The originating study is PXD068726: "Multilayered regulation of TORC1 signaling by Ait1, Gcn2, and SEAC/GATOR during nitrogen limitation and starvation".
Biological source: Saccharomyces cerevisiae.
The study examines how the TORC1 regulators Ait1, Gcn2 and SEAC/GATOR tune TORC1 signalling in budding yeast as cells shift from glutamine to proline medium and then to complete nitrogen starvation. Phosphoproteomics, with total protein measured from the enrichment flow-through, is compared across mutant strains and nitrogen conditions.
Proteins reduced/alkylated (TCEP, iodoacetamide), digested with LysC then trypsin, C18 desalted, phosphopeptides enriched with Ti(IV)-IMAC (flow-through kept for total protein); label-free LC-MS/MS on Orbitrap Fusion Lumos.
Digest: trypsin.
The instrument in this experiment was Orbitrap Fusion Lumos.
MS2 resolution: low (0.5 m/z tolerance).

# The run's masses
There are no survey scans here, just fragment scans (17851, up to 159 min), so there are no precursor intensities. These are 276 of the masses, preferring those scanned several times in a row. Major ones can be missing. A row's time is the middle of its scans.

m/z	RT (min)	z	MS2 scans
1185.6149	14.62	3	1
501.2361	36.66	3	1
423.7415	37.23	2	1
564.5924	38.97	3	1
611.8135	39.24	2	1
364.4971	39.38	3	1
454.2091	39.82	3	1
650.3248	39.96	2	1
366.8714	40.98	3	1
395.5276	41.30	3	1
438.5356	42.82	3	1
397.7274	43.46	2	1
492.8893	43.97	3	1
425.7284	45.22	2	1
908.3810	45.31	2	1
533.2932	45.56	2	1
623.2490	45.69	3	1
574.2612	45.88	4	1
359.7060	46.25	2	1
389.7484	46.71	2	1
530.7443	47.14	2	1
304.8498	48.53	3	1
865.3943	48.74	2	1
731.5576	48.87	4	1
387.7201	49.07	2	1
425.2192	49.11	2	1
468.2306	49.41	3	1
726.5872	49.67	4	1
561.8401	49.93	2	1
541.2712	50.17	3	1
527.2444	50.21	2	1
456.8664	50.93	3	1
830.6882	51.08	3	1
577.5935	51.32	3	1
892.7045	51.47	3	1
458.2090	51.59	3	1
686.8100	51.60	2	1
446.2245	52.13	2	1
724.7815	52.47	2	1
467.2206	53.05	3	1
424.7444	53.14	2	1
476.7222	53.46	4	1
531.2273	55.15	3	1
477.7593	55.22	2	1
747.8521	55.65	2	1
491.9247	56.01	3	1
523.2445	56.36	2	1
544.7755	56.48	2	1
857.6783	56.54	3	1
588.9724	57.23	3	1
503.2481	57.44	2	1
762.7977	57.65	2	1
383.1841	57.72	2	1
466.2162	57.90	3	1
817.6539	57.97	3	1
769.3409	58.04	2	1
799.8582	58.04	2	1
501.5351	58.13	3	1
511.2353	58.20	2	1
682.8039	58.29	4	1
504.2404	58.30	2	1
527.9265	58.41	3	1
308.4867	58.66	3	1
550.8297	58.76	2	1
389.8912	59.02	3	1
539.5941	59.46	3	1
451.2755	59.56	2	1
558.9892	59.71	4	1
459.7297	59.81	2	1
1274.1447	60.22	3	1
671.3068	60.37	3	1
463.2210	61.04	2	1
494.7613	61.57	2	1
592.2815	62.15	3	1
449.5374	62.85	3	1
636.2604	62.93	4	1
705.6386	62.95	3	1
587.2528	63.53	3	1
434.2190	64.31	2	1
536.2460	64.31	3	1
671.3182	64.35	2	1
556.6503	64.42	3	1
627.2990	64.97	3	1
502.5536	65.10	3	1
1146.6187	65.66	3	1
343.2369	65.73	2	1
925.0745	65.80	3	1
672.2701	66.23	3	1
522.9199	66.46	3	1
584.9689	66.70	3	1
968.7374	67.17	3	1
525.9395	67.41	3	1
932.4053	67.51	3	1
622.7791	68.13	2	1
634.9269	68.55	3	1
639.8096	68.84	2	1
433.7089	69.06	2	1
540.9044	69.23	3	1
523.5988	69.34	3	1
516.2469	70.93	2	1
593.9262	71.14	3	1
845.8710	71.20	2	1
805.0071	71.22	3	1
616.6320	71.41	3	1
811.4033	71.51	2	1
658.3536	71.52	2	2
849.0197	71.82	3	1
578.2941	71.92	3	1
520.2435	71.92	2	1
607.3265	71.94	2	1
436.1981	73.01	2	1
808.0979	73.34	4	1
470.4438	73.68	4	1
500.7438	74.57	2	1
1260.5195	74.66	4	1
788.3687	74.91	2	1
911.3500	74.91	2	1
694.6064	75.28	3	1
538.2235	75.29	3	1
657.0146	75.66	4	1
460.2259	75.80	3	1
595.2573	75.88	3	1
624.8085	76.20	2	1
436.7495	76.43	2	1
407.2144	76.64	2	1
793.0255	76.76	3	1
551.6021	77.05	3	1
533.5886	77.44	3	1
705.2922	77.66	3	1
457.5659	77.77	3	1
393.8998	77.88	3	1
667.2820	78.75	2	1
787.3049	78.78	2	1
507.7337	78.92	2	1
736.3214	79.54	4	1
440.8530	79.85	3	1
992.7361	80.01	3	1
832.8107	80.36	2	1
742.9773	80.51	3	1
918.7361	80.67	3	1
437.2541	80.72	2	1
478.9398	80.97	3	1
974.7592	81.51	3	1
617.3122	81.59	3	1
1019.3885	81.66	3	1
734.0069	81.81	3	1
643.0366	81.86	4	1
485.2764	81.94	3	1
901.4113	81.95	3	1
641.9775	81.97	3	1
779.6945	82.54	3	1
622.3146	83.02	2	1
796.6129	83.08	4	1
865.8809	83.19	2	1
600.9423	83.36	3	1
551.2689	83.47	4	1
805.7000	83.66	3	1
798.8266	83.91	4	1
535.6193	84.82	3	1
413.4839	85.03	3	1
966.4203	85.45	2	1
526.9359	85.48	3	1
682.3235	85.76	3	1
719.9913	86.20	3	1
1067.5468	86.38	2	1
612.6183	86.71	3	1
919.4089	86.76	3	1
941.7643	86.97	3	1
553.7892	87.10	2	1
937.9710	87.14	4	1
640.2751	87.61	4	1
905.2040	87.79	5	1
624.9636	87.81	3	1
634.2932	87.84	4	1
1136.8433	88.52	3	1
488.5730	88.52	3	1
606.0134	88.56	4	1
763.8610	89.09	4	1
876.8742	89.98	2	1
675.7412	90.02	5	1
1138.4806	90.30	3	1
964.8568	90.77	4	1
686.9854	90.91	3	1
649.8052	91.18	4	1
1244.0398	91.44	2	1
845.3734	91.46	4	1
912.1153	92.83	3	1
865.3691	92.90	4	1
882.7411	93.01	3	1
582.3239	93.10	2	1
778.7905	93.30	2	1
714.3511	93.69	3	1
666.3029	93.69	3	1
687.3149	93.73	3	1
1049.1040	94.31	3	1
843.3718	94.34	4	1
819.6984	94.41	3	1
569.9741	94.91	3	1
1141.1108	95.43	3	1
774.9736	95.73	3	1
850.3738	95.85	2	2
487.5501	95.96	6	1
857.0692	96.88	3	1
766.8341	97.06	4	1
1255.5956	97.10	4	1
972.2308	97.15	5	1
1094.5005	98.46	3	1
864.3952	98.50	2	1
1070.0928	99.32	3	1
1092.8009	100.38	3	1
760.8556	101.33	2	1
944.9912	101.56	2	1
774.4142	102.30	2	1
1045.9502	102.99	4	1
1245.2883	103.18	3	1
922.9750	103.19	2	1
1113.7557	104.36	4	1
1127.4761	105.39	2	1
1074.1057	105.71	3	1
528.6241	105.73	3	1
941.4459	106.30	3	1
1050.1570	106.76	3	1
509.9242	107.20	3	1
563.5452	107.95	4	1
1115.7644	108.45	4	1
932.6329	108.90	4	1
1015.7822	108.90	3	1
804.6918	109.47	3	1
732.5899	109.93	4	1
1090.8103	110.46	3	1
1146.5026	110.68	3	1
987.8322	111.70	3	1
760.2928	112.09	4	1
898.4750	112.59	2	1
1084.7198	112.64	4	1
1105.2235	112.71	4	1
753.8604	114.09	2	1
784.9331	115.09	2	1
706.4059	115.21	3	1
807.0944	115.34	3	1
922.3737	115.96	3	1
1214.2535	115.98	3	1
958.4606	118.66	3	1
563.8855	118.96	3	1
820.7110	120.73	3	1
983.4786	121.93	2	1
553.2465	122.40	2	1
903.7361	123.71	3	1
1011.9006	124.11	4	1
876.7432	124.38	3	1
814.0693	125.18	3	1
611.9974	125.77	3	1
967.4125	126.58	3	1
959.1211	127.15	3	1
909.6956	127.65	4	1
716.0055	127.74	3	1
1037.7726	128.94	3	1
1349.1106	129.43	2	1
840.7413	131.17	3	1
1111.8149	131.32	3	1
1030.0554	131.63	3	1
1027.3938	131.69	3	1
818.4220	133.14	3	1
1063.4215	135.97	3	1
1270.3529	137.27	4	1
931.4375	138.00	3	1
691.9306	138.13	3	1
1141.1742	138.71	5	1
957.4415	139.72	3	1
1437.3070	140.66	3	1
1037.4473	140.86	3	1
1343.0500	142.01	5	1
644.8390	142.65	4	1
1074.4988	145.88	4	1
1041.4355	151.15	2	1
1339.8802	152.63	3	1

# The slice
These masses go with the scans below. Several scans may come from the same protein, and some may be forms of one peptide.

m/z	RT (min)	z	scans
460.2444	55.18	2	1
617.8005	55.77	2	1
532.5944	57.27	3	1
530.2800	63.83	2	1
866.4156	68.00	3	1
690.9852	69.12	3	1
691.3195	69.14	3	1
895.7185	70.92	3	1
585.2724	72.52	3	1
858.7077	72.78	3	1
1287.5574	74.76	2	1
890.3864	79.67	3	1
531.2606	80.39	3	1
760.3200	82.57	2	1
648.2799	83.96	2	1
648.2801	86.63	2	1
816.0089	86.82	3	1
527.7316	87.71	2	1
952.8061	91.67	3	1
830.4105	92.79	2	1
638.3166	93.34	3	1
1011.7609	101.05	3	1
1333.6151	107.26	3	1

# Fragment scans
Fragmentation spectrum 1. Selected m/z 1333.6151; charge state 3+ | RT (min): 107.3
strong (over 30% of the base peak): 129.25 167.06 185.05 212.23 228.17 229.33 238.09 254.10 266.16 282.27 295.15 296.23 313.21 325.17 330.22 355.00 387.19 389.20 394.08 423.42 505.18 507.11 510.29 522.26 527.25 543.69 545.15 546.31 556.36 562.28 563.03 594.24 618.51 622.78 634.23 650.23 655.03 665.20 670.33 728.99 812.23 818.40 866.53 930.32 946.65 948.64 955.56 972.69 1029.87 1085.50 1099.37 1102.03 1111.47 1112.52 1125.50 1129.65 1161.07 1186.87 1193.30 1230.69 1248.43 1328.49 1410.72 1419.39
Explained peaks: nothing assigned
Rank 1: not identified

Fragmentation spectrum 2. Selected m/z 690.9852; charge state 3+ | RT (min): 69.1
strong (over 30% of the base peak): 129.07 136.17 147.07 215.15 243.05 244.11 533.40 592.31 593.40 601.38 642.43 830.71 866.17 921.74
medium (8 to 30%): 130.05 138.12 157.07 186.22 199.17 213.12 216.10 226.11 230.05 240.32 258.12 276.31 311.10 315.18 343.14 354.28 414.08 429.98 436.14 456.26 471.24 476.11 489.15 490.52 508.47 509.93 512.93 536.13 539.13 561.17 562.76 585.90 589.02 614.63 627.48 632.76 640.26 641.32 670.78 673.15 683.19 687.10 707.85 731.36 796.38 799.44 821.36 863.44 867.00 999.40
Explained peaks: 147.07: y1 | 276.31: y2 | 489.15: y4 | 585.90: y9++ | 243.05: b2 | 670.78: b12++ | 129.07: y1-H2O | 258.12: y2-H2O | 471.24: y4-H2O | 830.71: y15-H3PO4++ | 866.17: y16-H3PO4++ | 215.15: a2
Rank 1: LEAGLSDSKQT[Phospho]EQDNVEK (toss-up, 55%); or LEAGLSDS[Phospho]KQTEQDNVEK (long shot, 10%); or LEAGLS[Phospho]DSKQTEQDNVEK (long shot, 10%)
These differ only in where the modification sits.
Protein: Tropomyosin-1 (TPM1, P17536), if the peptide is right

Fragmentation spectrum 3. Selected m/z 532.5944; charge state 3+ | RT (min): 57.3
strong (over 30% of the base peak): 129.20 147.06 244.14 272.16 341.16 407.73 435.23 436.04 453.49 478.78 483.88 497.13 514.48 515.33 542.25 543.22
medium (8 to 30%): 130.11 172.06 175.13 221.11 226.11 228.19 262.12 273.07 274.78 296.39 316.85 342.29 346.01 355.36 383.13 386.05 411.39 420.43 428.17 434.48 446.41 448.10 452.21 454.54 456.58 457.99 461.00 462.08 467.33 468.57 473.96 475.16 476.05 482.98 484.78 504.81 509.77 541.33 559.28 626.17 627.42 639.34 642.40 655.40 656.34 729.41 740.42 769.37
Explained peaks: 175.13: y1 | 272.16: y2 | 639.34: y5 | 740.42: y6 | 244.14: b2 | 341.16: b3 | 428.17: b4 | 542.25: b5 | 655.40: b6 | 769.37: b7 | 541.33: y5-H3PO4 | 642.40: y6-H3PO4 | 729.41: y7-H3PO4 | 226.11: b2-H2O | 129.20: a1 | 543.22: b5 iso1
Rank 1: RSPSNLNSTSVT[Phospho]PR (very likely, 95%)
Protein: Tricalbin-3 (TCB3, Q03640)

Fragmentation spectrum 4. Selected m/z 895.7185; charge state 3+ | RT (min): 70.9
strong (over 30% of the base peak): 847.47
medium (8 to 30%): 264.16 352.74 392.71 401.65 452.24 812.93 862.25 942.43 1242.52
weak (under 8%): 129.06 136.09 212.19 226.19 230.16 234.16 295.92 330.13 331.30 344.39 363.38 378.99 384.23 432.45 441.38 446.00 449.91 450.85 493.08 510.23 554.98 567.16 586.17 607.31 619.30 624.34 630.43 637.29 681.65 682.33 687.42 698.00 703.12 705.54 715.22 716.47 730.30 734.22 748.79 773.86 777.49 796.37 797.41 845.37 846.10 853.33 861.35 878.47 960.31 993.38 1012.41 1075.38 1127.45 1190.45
Explained peaks: 234.16: y2 | 331.30: y3 | 619.30: y6 | 777.49: y8 | 878.47: y9 | 993.38: y10 | 942.43: y18++ | 212.19: b2 | 441.38: b4 | 607.31: b6-H3PO4 | 687.42: b6-H2O | 352.74: b7-H3PO4++ | 392.71: b7-H2O++ | 449.91: b9-H3PO4++ | 1242.52: b11-H2O | 630.43: b12-H3PO4++ | 401.65: b8-H3PO4++ or b7++
Rank 1: NPTKS[Phospho]PPPPPS[Phospho]PSTM[Oxidation]DTGTSNSPSK (likely, 75%); or NPTKS[Phospho]PPPPPSPS[Phospho]TM[Oxidation]DTGTSNSPSK (long shot, 10%); or NPTKS[Phospho]PPPPPSPST[Phospho]M[Oxidation]DTGTSNSPSK (long shot, 5%)
These differ only in where the modification sits.
Protein: Verprolin (VRP1, P37370)

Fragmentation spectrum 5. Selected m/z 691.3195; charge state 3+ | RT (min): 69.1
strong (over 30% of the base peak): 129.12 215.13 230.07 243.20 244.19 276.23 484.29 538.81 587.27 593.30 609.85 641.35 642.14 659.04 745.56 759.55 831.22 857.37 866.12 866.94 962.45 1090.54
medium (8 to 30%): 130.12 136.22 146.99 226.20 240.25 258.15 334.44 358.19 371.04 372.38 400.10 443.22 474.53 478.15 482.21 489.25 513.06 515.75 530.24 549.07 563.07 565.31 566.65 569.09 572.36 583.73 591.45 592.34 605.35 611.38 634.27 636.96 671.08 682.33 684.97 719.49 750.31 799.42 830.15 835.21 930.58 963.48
Explained peaks: 146.99: y1 | 276.23: y2 | 489.25: y4 | 962.45: y8 | 1090.54: y9 | 609.85: y10++ | 474.53: y12+++ | 530.24: y13+++ | 243.20: b2 | 484.29: b5 | 129.12: y1-H2O | 258.15: y2-H2O | 358.19: y3-NH3 | 745.56: y13-H3PO4++ | 866.12: y16-H3PO4++ | 930.58: y17-H3PO4++ | 215.13: a2 | 482.21: b9-H2O++ or y8++ | 684.97: precursor-H2O+++ | 963.48: y8 iso1
Rank 1: LEAGLS[Phospho]DSKQTEQDNVEK via the M+1 peak (likely, 65%); or LEAGLSDS[Phospho]KQTEQDNVEK via the M+1 peak (long shot, 30%)
These differ only in where the modification sits.
Protein: Tropomyosin-1 (TPM1, P17536)

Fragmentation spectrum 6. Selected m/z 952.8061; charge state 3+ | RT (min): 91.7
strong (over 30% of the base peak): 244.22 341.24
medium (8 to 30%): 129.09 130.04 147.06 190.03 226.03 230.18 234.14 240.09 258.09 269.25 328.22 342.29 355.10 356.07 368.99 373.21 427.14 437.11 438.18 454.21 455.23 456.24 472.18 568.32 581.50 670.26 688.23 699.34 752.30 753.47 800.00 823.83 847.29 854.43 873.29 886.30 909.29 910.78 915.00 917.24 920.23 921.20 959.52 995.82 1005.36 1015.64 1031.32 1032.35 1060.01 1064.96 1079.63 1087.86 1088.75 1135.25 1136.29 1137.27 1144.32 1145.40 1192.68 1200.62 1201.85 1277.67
Explained peaks: 147.06: y1 | 244.22: y2 | 341.24: y3 | 455.23: y4 | 568.32: y5 | 328.22: y6++ | 1064.96: y19++ | 258.09: b2 | 373.21: b3 | 472.18: b4 | 1201.85: b22++ | 129.09: y1-H2O | 438.18: y4-NH3 | 1015.64: y19-H3PO4++ | 240.09: b2-H2O | 355.10: b3-H2O | 356.07: b3-NH3 | 454.21: b4-H2O | 1192.68: b22-H2O++ | 230.18: a2 | 920.23: precursor-H3PO4+++
Rank 1: QEDVIGSSKDDNVRPSPIS[Phospho]PSINPPK (very likely, 85%); or QEDVIGSSKDDNVRPS[Phospho]PISPSINPPK (long shot, 10%)
These differ only in where the modification sits.
Protein: Verprolin (VRP1, P37370)

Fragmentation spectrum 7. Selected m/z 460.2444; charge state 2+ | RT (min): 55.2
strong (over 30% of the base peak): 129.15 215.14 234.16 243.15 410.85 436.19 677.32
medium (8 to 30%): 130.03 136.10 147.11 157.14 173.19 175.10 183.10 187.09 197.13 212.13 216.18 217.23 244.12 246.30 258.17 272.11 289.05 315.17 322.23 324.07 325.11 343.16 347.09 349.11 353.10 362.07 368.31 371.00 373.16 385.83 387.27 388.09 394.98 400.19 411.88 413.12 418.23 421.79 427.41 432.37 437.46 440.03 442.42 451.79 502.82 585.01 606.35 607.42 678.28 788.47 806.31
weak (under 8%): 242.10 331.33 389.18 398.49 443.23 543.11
Explained peaks: 147.11: y1 | 234.16: y2 | 349.11: y3 | 436.19: y4 | 606.35: y6 | 677.32: y7 | 806.31: y8 | 243.15: b2 | 129.15: y1-H2O | 215.14: a2 | 607.42: y6 iso1 | 678.28: y7 iso1
Rank 1: LEAGLSDSK (near certain, 99%)
Protein: Tropomyosin-1 (TPM1, P17536)

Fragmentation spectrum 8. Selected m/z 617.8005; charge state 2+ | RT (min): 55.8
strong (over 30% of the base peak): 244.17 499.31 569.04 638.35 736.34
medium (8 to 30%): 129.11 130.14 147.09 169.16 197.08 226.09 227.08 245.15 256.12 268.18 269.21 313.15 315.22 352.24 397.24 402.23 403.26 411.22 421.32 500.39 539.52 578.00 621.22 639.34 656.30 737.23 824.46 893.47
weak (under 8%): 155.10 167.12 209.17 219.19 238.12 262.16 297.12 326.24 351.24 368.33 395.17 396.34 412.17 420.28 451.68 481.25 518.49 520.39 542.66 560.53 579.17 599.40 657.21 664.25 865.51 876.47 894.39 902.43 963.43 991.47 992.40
Explained peaks: 147.09: y1 | 244.17: y2 | 315.22: y3 | 402.23: y4 | 499.31: y5 | 824.46: y8 | 411.22: b3 | 621.22: b5 | 736.34: b6 | 991.47: b9 | 129.11: y1-H2O | 297.12: y3-H2O | 481.25: y5-H2O | 313.15: b3-H3PO4 | 262.16: b5-H3PO4++ | 638.35: b6-H3PO4 | 368.33: b7-H3PO4++ | 902.43: b8-H2O | 963.43: a9 | 226.09: b2-H3PO4 or y2-H2O | 893.47: b9-H3PO4 or y9-H2O | 569.04: precursor-H3PO4++ | 412.17: b3 iso1 | 500.39: y5 iso1 | 639.34: b6-H3PO4 iso1 | 737.23: b6 iso1
Rank 1: S[Phospho]RSPLDPSAPK (likely, 75%); or SRS[Phospho]PLDPSAPK (long shot, 25%)
These differ only in where the modification sits.
Protein: Protein ATP11, mitochondrial (ATP11, P32453)

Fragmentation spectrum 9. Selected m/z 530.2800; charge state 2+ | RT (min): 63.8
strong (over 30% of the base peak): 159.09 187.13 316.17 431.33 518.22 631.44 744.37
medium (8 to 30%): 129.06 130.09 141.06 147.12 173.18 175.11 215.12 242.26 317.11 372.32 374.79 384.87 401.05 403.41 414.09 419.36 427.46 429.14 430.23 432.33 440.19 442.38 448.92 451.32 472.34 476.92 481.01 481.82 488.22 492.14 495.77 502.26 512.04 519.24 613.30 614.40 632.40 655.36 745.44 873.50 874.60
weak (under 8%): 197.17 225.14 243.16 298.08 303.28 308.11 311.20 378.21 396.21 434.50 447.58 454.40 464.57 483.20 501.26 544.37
Explained peaks: 175.11: y1 | 303.28: y2 | 431.33: y4 | 518.22: y5 | 631.44: y6 | 744.37: y7 | 873.50: y8 | 187.13: b2 | 316.17: b3 | 429.14: b4 | 501.26: y5-NH3 | 298.08: b3-H2O | 159.09: a2 | 432.33: y4 iso1 | 519.24: y5 iso1 | 632.40: y6 iso1 | 745.44: y7 iso1 | 874.60: y8 iso1
Rank 1: GEEILSGAQR (near certain, 99%)
Protein: Aspartate--tRNA ligase, cytoplasmic (DPS1, P04802)

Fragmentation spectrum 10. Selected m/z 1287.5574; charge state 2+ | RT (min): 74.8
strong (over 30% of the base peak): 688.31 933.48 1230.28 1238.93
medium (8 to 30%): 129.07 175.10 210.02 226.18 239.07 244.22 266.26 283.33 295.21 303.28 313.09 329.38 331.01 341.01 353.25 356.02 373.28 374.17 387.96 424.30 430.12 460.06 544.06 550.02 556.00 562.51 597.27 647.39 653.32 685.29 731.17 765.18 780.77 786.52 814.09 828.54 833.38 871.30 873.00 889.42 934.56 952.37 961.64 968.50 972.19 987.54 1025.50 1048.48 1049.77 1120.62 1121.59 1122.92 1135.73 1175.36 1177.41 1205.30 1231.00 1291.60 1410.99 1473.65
Explained peaks: 175.10: y1 | 373.28: y3 | 460.06: y4 | 933.48: y9 | 1048.48: y10 | 1177.41: y11 | 1291.60: y12 | 688.31: b6 | 987.54: b9 | 226.18: b2-NH3 | 871.30: b8-NH3 | 731.17: y7 or a7 | 1238.93: precursor-H3PO4++ | 934.56: y9 iso1
Rank 1: KNESNDAEVS[Phospho]ENEDTTGLTSPTR (very likely, 95%)
Protein: Ubiquitin carboxyl-terminal hydrolase 2 (UBP2, Q01476)

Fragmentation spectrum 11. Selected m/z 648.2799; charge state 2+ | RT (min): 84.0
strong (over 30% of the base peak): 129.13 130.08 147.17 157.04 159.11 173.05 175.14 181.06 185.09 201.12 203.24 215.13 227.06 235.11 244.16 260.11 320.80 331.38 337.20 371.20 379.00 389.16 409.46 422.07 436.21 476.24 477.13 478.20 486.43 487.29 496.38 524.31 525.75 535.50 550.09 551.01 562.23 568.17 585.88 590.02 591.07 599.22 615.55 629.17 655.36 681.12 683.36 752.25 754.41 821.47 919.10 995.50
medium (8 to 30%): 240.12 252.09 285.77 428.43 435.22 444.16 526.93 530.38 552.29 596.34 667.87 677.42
Explained peaks: 147.17: y1 | 260.11: y2 | 389.16: y3 | 476.24: y4 | 752.25: y6 | 203.24: b2 | 129.13: y1-H2O | 821.47: y7-H3PO4 | 995.50: y9-H3PO4 | 185.09: b2-H2O | 175.14: a2 | 599.22: precursor-H3PO4++
Rank 1: TTSSS[Phospho]FESEIK (toss-up, 60%); or TTSS[Phospho]SFESEIK (long shot, 25%); or TTS[Phospho]SSFESEIK (long shot, 10%)
These differ only in where the modification sits.
Protein: Cell division control protein 24 (CDC24, P11433)

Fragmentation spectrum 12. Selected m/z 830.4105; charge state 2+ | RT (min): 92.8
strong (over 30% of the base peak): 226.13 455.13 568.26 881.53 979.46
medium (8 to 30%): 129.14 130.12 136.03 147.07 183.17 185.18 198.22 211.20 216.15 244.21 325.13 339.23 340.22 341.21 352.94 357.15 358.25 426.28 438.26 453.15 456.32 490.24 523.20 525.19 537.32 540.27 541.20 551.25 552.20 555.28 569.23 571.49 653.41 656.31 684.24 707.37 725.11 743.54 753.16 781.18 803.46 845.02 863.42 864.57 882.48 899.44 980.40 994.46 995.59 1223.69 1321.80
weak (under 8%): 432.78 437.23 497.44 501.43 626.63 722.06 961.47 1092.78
Explained peaks: 147.07: y1 | 357.15: y3 | 979.46: y8 | 490.24: y8++ | 1092.78: y9 | 1321.80: y11 | 211.20: b2 | 339.23: b3 | 453.15: b4 | 568.26: b5 | 129.14: y1-H2O | 340.22: y3-NH3 | 426.28: y4-H3PO4 | 555.28: y5-H3PO4 | 656.31: y6-H3PO4 | 432.78: y7-H2O++ | 881.53: y8-H3PO4 | 961.47: y8-H2O | 994.46: y9-H3PO4 | 1223.69: y11-H3PO4 | 551.25: b5-NH3 | 183.17: a2 | 540.27: a5 | 653.41: y5 or a6 | 725.11: y13-H3PO4++ or y12++ | 569.23: b5 iso1 | 980.40: y8 iso1 | 995.59: y9-H3PO4 iso1
Rank 1: IPQNDIPQTES[Phospho]PLK (near certain, 98%)
Protein: Mediator of RNA polymerase II transcription subunit 13 (SSN2, P38931)

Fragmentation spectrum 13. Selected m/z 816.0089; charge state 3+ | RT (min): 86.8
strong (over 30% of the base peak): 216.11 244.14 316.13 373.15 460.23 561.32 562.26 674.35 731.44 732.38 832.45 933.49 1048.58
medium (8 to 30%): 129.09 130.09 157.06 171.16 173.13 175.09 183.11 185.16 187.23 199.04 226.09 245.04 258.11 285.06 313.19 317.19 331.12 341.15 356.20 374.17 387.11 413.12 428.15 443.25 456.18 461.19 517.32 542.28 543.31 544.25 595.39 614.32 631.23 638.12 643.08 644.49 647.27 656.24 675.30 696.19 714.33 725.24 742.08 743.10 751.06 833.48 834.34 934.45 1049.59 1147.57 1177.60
Compared with scan 10, the neutral mass is about 128.10 Da lighter. The peaks in common include scan 10's y1, y3, y4, y9, y10 and y11.
Explained peaks: 175.09: y1 | 373.15: y3 | 187.23: y3++ | 460.23: y4 | 561.32: y5 | 674.35: y6 | 731.44: y7 | 832.45: y8 | 933.49: y9 | 1048.58: y10 | 1177.60: y11 | 244.14: b2 | 331.12: b3 | 631.23: b6 | 316.13: b6++ | 157.06: y1-H2O | 258.11: y2-H2O | 356.20: y3-NH3 | 443.25: y4-NH3 | 714.33: y7-NH3 | 226.09: b2-H2O | 313.19: b3-H2O | 428.15: b4-NH3 | 216.11: a2 | 374.17: y3 iso1 | 461.19: y4 iso1 | 562.26: y5 iso1 | 675.30: y6 iso1 | 732.38: y7 iso1 | 833.48: y8 iso1 | 934.45: y9 iso1 | 1049.59: y10 iso1
Rank 1: NESNDAEVS[Phospho]ENEDTTGLTSPTR (near certain, 98%)
Protein: Ubiquitin carboxyl-terminal hydrolase 2 (UBP2, Q01476)

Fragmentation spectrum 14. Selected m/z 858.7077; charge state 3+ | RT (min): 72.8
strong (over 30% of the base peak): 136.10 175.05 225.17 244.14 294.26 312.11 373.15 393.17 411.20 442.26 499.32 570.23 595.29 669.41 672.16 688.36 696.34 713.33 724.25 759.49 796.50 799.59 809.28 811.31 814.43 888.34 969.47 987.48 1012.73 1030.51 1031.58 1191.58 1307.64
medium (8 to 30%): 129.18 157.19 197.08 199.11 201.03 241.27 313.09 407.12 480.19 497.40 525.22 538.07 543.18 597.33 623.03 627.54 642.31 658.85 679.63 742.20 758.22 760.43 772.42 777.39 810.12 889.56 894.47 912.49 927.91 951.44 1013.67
The same neutral mass as scan 10, at another charge, but 2 min earlier. A modification may sit on another residue here, which would move the fragments between the two sites. Shared peaks include scan 10's b6, b9, y1 and y3.
Explained peaks: 175.05: y1 | 373.15: y3 | 811.31: y7 | 912.49: y8 | 688.36: b6 | 888.34: b8 | 987.48: b9 | 724.25: b13++ | 442.26: y4-H3PO4 | 543.18: y5-H3PO4 | 713.33: y7-H3PO4 | 814.43: y8-H3PO4 | 894.47: y8-H2O | 1030.51: y10-H3PO4 | 772.42: b14-H2O++ | 1191.58: b22-H2O++ | 1031.58: y10-H3PO4 iso1
Rank 1: KNESNDAEVSENEDTTGLTS[Phospho]PTR (very likely, 95%)
Protein: Ubiquitin carboxyl-terminal hydrolase 2 (UBP2, Q01476)

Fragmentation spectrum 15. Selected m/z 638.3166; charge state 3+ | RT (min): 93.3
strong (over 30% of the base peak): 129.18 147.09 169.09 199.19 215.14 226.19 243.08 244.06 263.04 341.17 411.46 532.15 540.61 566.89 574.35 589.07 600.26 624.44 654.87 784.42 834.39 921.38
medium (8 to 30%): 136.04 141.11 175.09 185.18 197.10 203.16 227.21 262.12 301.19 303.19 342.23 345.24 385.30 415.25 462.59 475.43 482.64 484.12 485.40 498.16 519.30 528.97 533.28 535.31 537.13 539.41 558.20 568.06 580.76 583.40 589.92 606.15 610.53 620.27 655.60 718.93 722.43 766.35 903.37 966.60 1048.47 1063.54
Explained peaks: 147.09: y1 | 341.17: y3 | 600.26: b5 | 784.42: b7 | 129.18: y1-H2O | 226.19: y2-H2O | 766.35: b7-H2O | 1063.54: b10-H3PO4 | 532.15: b10-H3PO4++ | 580.76: b11-H3PO4++ | 624.44: b12-H3PO4++
Rank 1: DDNVRPSPIS[Phospho]PSINPPK (likely, 80%); or DDNVRPSPISPS[Phospho]INPPK (long shot, 15%); or DDNVRPS[Phospho]PISPSINPPK (long shot, 5%)
These differ only in where the modification sits.
Protein: Verprolin (VRP1, P37370)

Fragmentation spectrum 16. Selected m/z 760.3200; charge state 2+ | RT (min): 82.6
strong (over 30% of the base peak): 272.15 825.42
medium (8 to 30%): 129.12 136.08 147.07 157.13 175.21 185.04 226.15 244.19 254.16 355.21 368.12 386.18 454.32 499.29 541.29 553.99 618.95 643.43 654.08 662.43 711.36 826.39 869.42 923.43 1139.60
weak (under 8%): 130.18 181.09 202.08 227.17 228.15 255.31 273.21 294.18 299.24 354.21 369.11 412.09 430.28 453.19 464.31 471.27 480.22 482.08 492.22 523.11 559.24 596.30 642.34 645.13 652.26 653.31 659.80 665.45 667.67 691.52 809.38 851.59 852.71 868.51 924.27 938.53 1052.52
Explained peaks: 175.21: y1 | 453.19: y3 | 185.04: b2 | 386.18: b4 | 499.29: b5 | 355.21: y3-H3PO4 | 454.32: y4-H3PO4 | 541.29: y5-H3PO4 | 642.34: y6-H3PO4 | 809.38: y7-H3PO4 | 923.43: y8-H3PO4 | 368.12: b4-H2O | 596.30: b6-NH3 | 244.19: a3 | 471.27: a5 | 157.13: a2 or y1-H2O | 254.16: b3-H2O or y2-H2O | 272.15: y2 or b3 | 711.36: precursor-H3PO4++ | 924.27: y8-H3PO4 iso1
Rank 1: SPSNLNS[Phospho]TSVT[Phospho]PR (very likely, 90%); or SPSNLNST[Phospho]SVT[Phospho]PR (long shot, 5%)
These differ only in where the modification sits.
Protein: Tricalbin-3 (TCB3, Q03640)

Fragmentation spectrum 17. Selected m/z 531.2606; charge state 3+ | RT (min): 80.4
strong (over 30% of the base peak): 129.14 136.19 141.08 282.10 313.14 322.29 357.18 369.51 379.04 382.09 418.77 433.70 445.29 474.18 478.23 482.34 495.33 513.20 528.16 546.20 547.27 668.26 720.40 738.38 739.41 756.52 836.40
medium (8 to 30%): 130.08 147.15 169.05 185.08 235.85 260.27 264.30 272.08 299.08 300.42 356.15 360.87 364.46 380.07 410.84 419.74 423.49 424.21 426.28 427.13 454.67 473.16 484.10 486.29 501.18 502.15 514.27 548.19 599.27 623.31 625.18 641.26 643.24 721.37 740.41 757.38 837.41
Explained peaks: 147.15: y1 | 260.27: y2 | 357.18: y3 | 668.26: y6 | 739.41: y7 | 836.40: y8 | 418.77: y8++ | 282.10: b3 | 445.29: b4 | 546.20: b5 | 643.24: b6 | 322.29: b6++ | 379.04: b7++ | 129.14: y1-H2O | 513.20: y5-H3PO4 | 426.28: y4-H3PO4 or y9-H3PO4++ | 136.19: immonium Y | 547.27: b5 iso1 | 740.41: y7 iso1 | 837.41: y8 iso1
Rank 1: SGHYTPIPAGSS[Phospho]PLK (very likely, 90%); or SGHYTPIPAGS[Phospho]SPLK (long shot, 5%)
These differ only in where the modification sits.
Protein: H/ACA ribonucleoprotein complex subunit CBF5 (CBF5, P33322)

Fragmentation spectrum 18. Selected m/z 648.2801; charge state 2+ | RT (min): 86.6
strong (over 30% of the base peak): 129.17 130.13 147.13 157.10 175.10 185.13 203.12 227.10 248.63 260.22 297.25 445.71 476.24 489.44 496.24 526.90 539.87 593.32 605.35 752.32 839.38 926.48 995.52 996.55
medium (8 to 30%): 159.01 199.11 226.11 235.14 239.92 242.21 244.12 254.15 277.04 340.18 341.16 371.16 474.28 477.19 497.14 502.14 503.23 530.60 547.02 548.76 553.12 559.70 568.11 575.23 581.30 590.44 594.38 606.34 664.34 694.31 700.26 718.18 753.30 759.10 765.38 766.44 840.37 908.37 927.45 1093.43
Explained peaks: 147.13: y1 | 260.22: y2 | 476.24: y4 | 605.35: y5 | 752.32: y6 | 839.38: y7 | 1093.43: y9 | 203.12: b2 | 129.17: y1-H2O | 242.21: y2-H2O | 908.37: y8-H3PO4 | 995.52: y9-H3PO4 | 548.76: y10-H3PO4++ | 185.13: b2-H2O | 593.32: b6-H3PO4 | 175.10: a2 | 477.19: y4 iso1 | 594.38: b6-H3PO4 iso1 | 606.34: y5 iso1 | 753.30: y6 iso1 | 840.37: y7 iso1 | 996.55: y9-H3PO4 iso1
Rank 1: TTSS[Phospho]SFESEIK (toss-up, 55%); or TTS[Phospho]SSFESEIK (toss-up, 40%); or TTSSS[Phospho]FESEIK (long shot, 5%)
These differ only in where the modification sits.
Protein: Cell division control protein 24 (CDC24, P11433)

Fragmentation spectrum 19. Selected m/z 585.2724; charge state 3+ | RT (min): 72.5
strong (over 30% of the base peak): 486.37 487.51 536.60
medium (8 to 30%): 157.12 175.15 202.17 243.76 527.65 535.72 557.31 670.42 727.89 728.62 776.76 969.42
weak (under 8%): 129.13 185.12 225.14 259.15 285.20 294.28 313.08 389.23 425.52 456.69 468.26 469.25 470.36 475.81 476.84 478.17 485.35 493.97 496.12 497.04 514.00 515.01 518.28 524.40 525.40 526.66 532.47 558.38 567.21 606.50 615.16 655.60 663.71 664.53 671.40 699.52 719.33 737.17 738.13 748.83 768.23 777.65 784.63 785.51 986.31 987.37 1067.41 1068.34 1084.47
Explained peaks: 175.15: y1 | 389.23: y3 | 486.37: y4 | 243.76: y4++ | 557.31: y5 | 670.42: y6 | 785.51: y7 | 776.76: y14++ | 202.17: b2 | 259.15: b3 | 969.42: b9 | 485.35: b9++ | 1084.47: b10 | 157.12: y1-H2O | 699.52: y13-H3PO4++ | 727.89: y14-H3PO4++ | 185.12: b2-NH3 | 1067.41: b10-NH3 | 558.38: y5 iso1 | 671.40: y6 iso1
Rank 1: SNGANRDS[Phospho]SDLAPTLR (toss-up, 55%); or SNGANRDSS[Phospho]DLAPTLR (toss-up, 45%)
These differ only in where the modification sits.
Protein: Cell division control protein 24 (CDC24, P11433)

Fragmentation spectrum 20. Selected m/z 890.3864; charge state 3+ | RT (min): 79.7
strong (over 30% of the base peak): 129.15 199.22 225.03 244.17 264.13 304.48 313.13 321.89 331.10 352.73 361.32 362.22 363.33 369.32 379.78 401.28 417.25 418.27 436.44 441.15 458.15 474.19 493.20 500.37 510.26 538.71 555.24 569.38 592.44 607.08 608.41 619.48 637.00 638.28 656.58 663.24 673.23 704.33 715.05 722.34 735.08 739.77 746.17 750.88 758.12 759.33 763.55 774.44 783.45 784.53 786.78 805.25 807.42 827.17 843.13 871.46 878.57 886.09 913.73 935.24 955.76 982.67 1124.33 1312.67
Explained peaks: 331.10: y3 | 418.27: y4 | 619.48: y6 | 878.57: y9 | 1312.67: y13 | 886.09: y17++ | 786.78: y22+++ | 313.13: b3 | 608.41: b5
Rank 1: NPTKS[Phospho]PPPPPS[Phospho]PSTMDTGTSNSPSK (likely, 75%); or NPTKS[Phospho]PPPPPSPS[Phospho]TMDTGTSNSPSK (long shot, 5%); or NPT[Phospho]KSPPPPPS[Phospho]PSTMDTGTSNSPSK (long shot, 5%)
These differ only in where the modification sits.
Protein: Verprolin (VRP1, P37370)

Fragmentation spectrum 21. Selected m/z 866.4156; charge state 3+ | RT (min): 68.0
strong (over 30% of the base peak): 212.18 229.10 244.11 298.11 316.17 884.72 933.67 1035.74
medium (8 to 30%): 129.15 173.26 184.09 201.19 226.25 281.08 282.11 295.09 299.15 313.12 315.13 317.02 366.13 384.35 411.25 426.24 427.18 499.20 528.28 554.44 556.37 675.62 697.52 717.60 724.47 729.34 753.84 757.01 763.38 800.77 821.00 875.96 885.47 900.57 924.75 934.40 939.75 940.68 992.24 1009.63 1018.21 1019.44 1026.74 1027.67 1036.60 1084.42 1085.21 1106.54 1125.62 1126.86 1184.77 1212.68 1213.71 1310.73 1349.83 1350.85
Explained peaks: 244.11: y2 | 411.25: y3 | 1310.73: y11 | 724.47: y12++ | 933.67: y16++ | 1184.77: y21++ | 229.10: b2 | 316.17: b3 | 129.15: y1-H2O | 226.25: y2-H2O | 313.12: y3-H3PO4 | 426.24: y4-H3PO4 | 554.44: y5-H3PO4 | 1106.54: y9-H2O | 1125.62: y10-H3PO4 | 1212.68: y11-H3PO4 | 1349.83: y12-H3PO4 | 675.62: y12-H3PO4++ | 757.01: y13-H3PO4++ | 992.24: y18-H3PO4++ | 1035.74: y19-H3PO4++ | 212.18: b2-NH3 | 298.11: b3-H2O | 201.19: a2 | 499.20: b5-NH3 or y8++ | 800.77: b15++ or y14-H3PO4++ | 884.72: y16-H3PO4++ or y15++ | 1084.42: y19++ or b20-H2O++ | 1213.71: y11-H3PO4 iso1 | 1350.85: y12-H3PO4 iso1
Rank 1: NNSISSQPASYHSVQETNKIS[Phospho]PK via the M+1 peak (very likely, 95%)
Protein: Mediator of RNA polymerase II transcription subunit 13 (SSN2, P38931)

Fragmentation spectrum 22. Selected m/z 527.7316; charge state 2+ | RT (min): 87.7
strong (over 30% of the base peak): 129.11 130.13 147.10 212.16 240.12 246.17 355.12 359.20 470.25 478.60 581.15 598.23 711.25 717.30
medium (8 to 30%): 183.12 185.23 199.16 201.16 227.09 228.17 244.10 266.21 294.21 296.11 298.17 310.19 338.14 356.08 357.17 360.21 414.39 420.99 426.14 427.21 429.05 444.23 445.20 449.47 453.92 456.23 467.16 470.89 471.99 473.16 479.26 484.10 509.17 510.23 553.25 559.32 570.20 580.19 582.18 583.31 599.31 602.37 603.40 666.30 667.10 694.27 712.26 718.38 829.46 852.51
Explained peaks: 147.10: y1 | 246.17: y2 | 359.20: y3 | 473.16: y4 | 602.37: y5 | 717.30: y6 | 338.14: b2 | 129.11: y1-H2O | 240.12: b2-H3PO4 | 355.12: b3-H3PO4 | 484.10: b4-H3PO4 | 598.23: b5-H3PO4 | 711.25: b6-H3PO4 | 310.19: a2 | 478.60: precursor-H3PO4++ | 356.08: b3-H3PO4 iso1 | 360.21: y3 iso1 | 599.31: b5-H3PO4 iso1 | 712.26: b6-H3PO4 iso1 | 718.38: y6 iso1
Rank 1: [Acetyl]-S[Phospho]QDENIVK (near certain, 98%)
Protein: Aspartate--tRNA ligase, cytoplasmic (DPS1, P04802)

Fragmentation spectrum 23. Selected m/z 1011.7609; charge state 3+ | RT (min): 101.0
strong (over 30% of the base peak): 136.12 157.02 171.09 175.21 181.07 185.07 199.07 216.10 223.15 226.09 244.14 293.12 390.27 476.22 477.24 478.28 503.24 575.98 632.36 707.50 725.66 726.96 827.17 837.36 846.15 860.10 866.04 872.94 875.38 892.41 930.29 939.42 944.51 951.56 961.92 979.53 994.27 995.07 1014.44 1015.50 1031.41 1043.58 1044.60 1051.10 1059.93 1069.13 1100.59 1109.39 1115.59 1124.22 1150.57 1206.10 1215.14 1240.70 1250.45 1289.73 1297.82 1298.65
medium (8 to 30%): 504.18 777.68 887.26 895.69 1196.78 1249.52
Explained peaks: 175.21: y1 | 390.27: y3 | 503.24: y4 | 632.36: y5 | 875.38: y7 | 944.51: y15++ | 244.14: b2 | 1249.52: y10-NH3 | 895.69: y15-H3PO4++ | 216.10: a2 | 1031.41: y9-H3PO4 or b18-H3PO4++ | 979.53: precursor-H3PO4+++ | 136.12: immonium Y
Rank 1: NEPSYELQNAHS[Phospho]GLFHS[Phospho]SNEELTNR (toss-up, 45%); or NEPSYELQNAHS[Phospho]GLFHSS[Phospho]NEELTNR (toss-up, 40%); or NEPSYELQNAHSGLFHS[Phospho]S[Phospho]NEELTNR (long shot, 5%)
These differ only in where the modification sits.
Protein: Chitin synthase 1 (CHS1, P08004)

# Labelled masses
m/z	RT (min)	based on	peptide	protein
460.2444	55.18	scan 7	LEAGLSDSK	TPM1
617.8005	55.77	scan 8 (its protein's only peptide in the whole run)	S[Phospho]RSPLDPSAPK (site uncertain)	ATP11 (rests on one peptide)
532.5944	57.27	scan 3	RSPSNLNSTSVT[Phospho]PR	TCB3
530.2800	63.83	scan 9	GEEILSGAQR	DPS1
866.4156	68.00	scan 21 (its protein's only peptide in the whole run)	NNSISSQPASYHSVQETNKIS[Phospho]PK via the M+1 peak	SSN2 (rests on one peptide)
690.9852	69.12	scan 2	LEAGLSDSKQT[Phospho]EQDNVEK (uncertain)	TPM1, if the peptide is right
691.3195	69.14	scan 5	LEAGLS[Phospho]DSKQTEQDNVEK via the M+1 peak (site uncertain)	TPM1
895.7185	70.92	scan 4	NPTKS[Phospho]PPPPPS[Phospho]PSTM[Oxidation]DTGTSNSPSK (site uncertain)	VRP1
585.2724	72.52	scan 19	SNGANRDS[Phospho]SDLAPTLR (site uncertain)	CDC24
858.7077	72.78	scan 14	KNESNDAEVSENEDTTGLTS[Phospho]PTR	UBP2
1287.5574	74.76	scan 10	KNESNDAEVS[Phospho]ENEDTTGLTSPTR	UBP2
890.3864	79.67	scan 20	NPTKS[Phospho]PPPPPS[Phospho]PSTMDTGTSNSPSK (site uncertain)	VRP1
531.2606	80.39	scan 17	SGHYTPIPAGSS[Phospho]PLK (site uncertain)	CBF5
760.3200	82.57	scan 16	SPSNLNS[Phospho]TSVT[Phospho]PR (site uncertain)	TCB3
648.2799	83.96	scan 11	TTSSS[Phospho]FESEIK (site uncertain)	CDC24
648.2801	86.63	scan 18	TTSS[Phospho]SFESEIK (site uncertain)	CDC24
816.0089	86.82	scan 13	NESNDAEVS[Phospho]ENEDTTGLTSPTR	UBP2
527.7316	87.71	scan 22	[Acetyl]-S[Phospho]QDENIVK	DPS1
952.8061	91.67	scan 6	QEDVIGSSKDDNVRPSPIS[Phospho]PSINPPK (site uncertain)	VRP1
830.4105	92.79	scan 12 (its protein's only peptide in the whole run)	IPQNDIPQTES[Phospho]PLK	SSN2 (rests on one peptide)
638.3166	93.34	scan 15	DDNVRPSPIS[Phospho]PSINPPK (site uncertain)	VRP1
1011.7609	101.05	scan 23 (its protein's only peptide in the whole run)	NEPSYELQNAHS[Phospho]GLFHS[Phospho]SNEELTNR (site uncertain)	CHS1 (rests on one peptide)
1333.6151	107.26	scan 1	unknown	-

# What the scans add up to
- Scans 3 and 16: 2 peptides of Tricalbin-3 (TCB3, Q03640). These scans cover residues 1339-1352 of its 1545 residues.
- Scans 4, 6, 15 and 20: 3 peptides of Verprolin (VRP1, P37370). These scans cover residues 504-529 and 699-723 of its 817 residues.
- Scans 5 and 7: 2 peptides of Tropomyosin-1 (TPM1, P17536). These scans cover residues 60-77 of its 199 residues. Scan 2 may belong here too.
- Scans 9 and 22: 2 peptides of Aspartate--tRNA ligase, cytoplasmic (DPS1, P04802). These scans cover residues 2-9 and 476-485 of its 557 residues.
- Scans 10, 13 and 14: 2 peptides of Ubiquitin carboxyl-terminal hydrolase 2 (UBP2, Q01476). These scans cover residues 898-920 of its 1272 residues.
- Scans 11, 18 and 19: 2 peptides of Cell division control protein 24 (CDC24, P11433). These scans cover residues 93-108 and 737-747 of its 854 residues.
- Scans 12 and 21: 2 peptides of Mediator of RNA polymerase II transcription subunit 13 (SSN2, P38931). These scans cover residues 350-372 and 738-751 of its 1420 residues.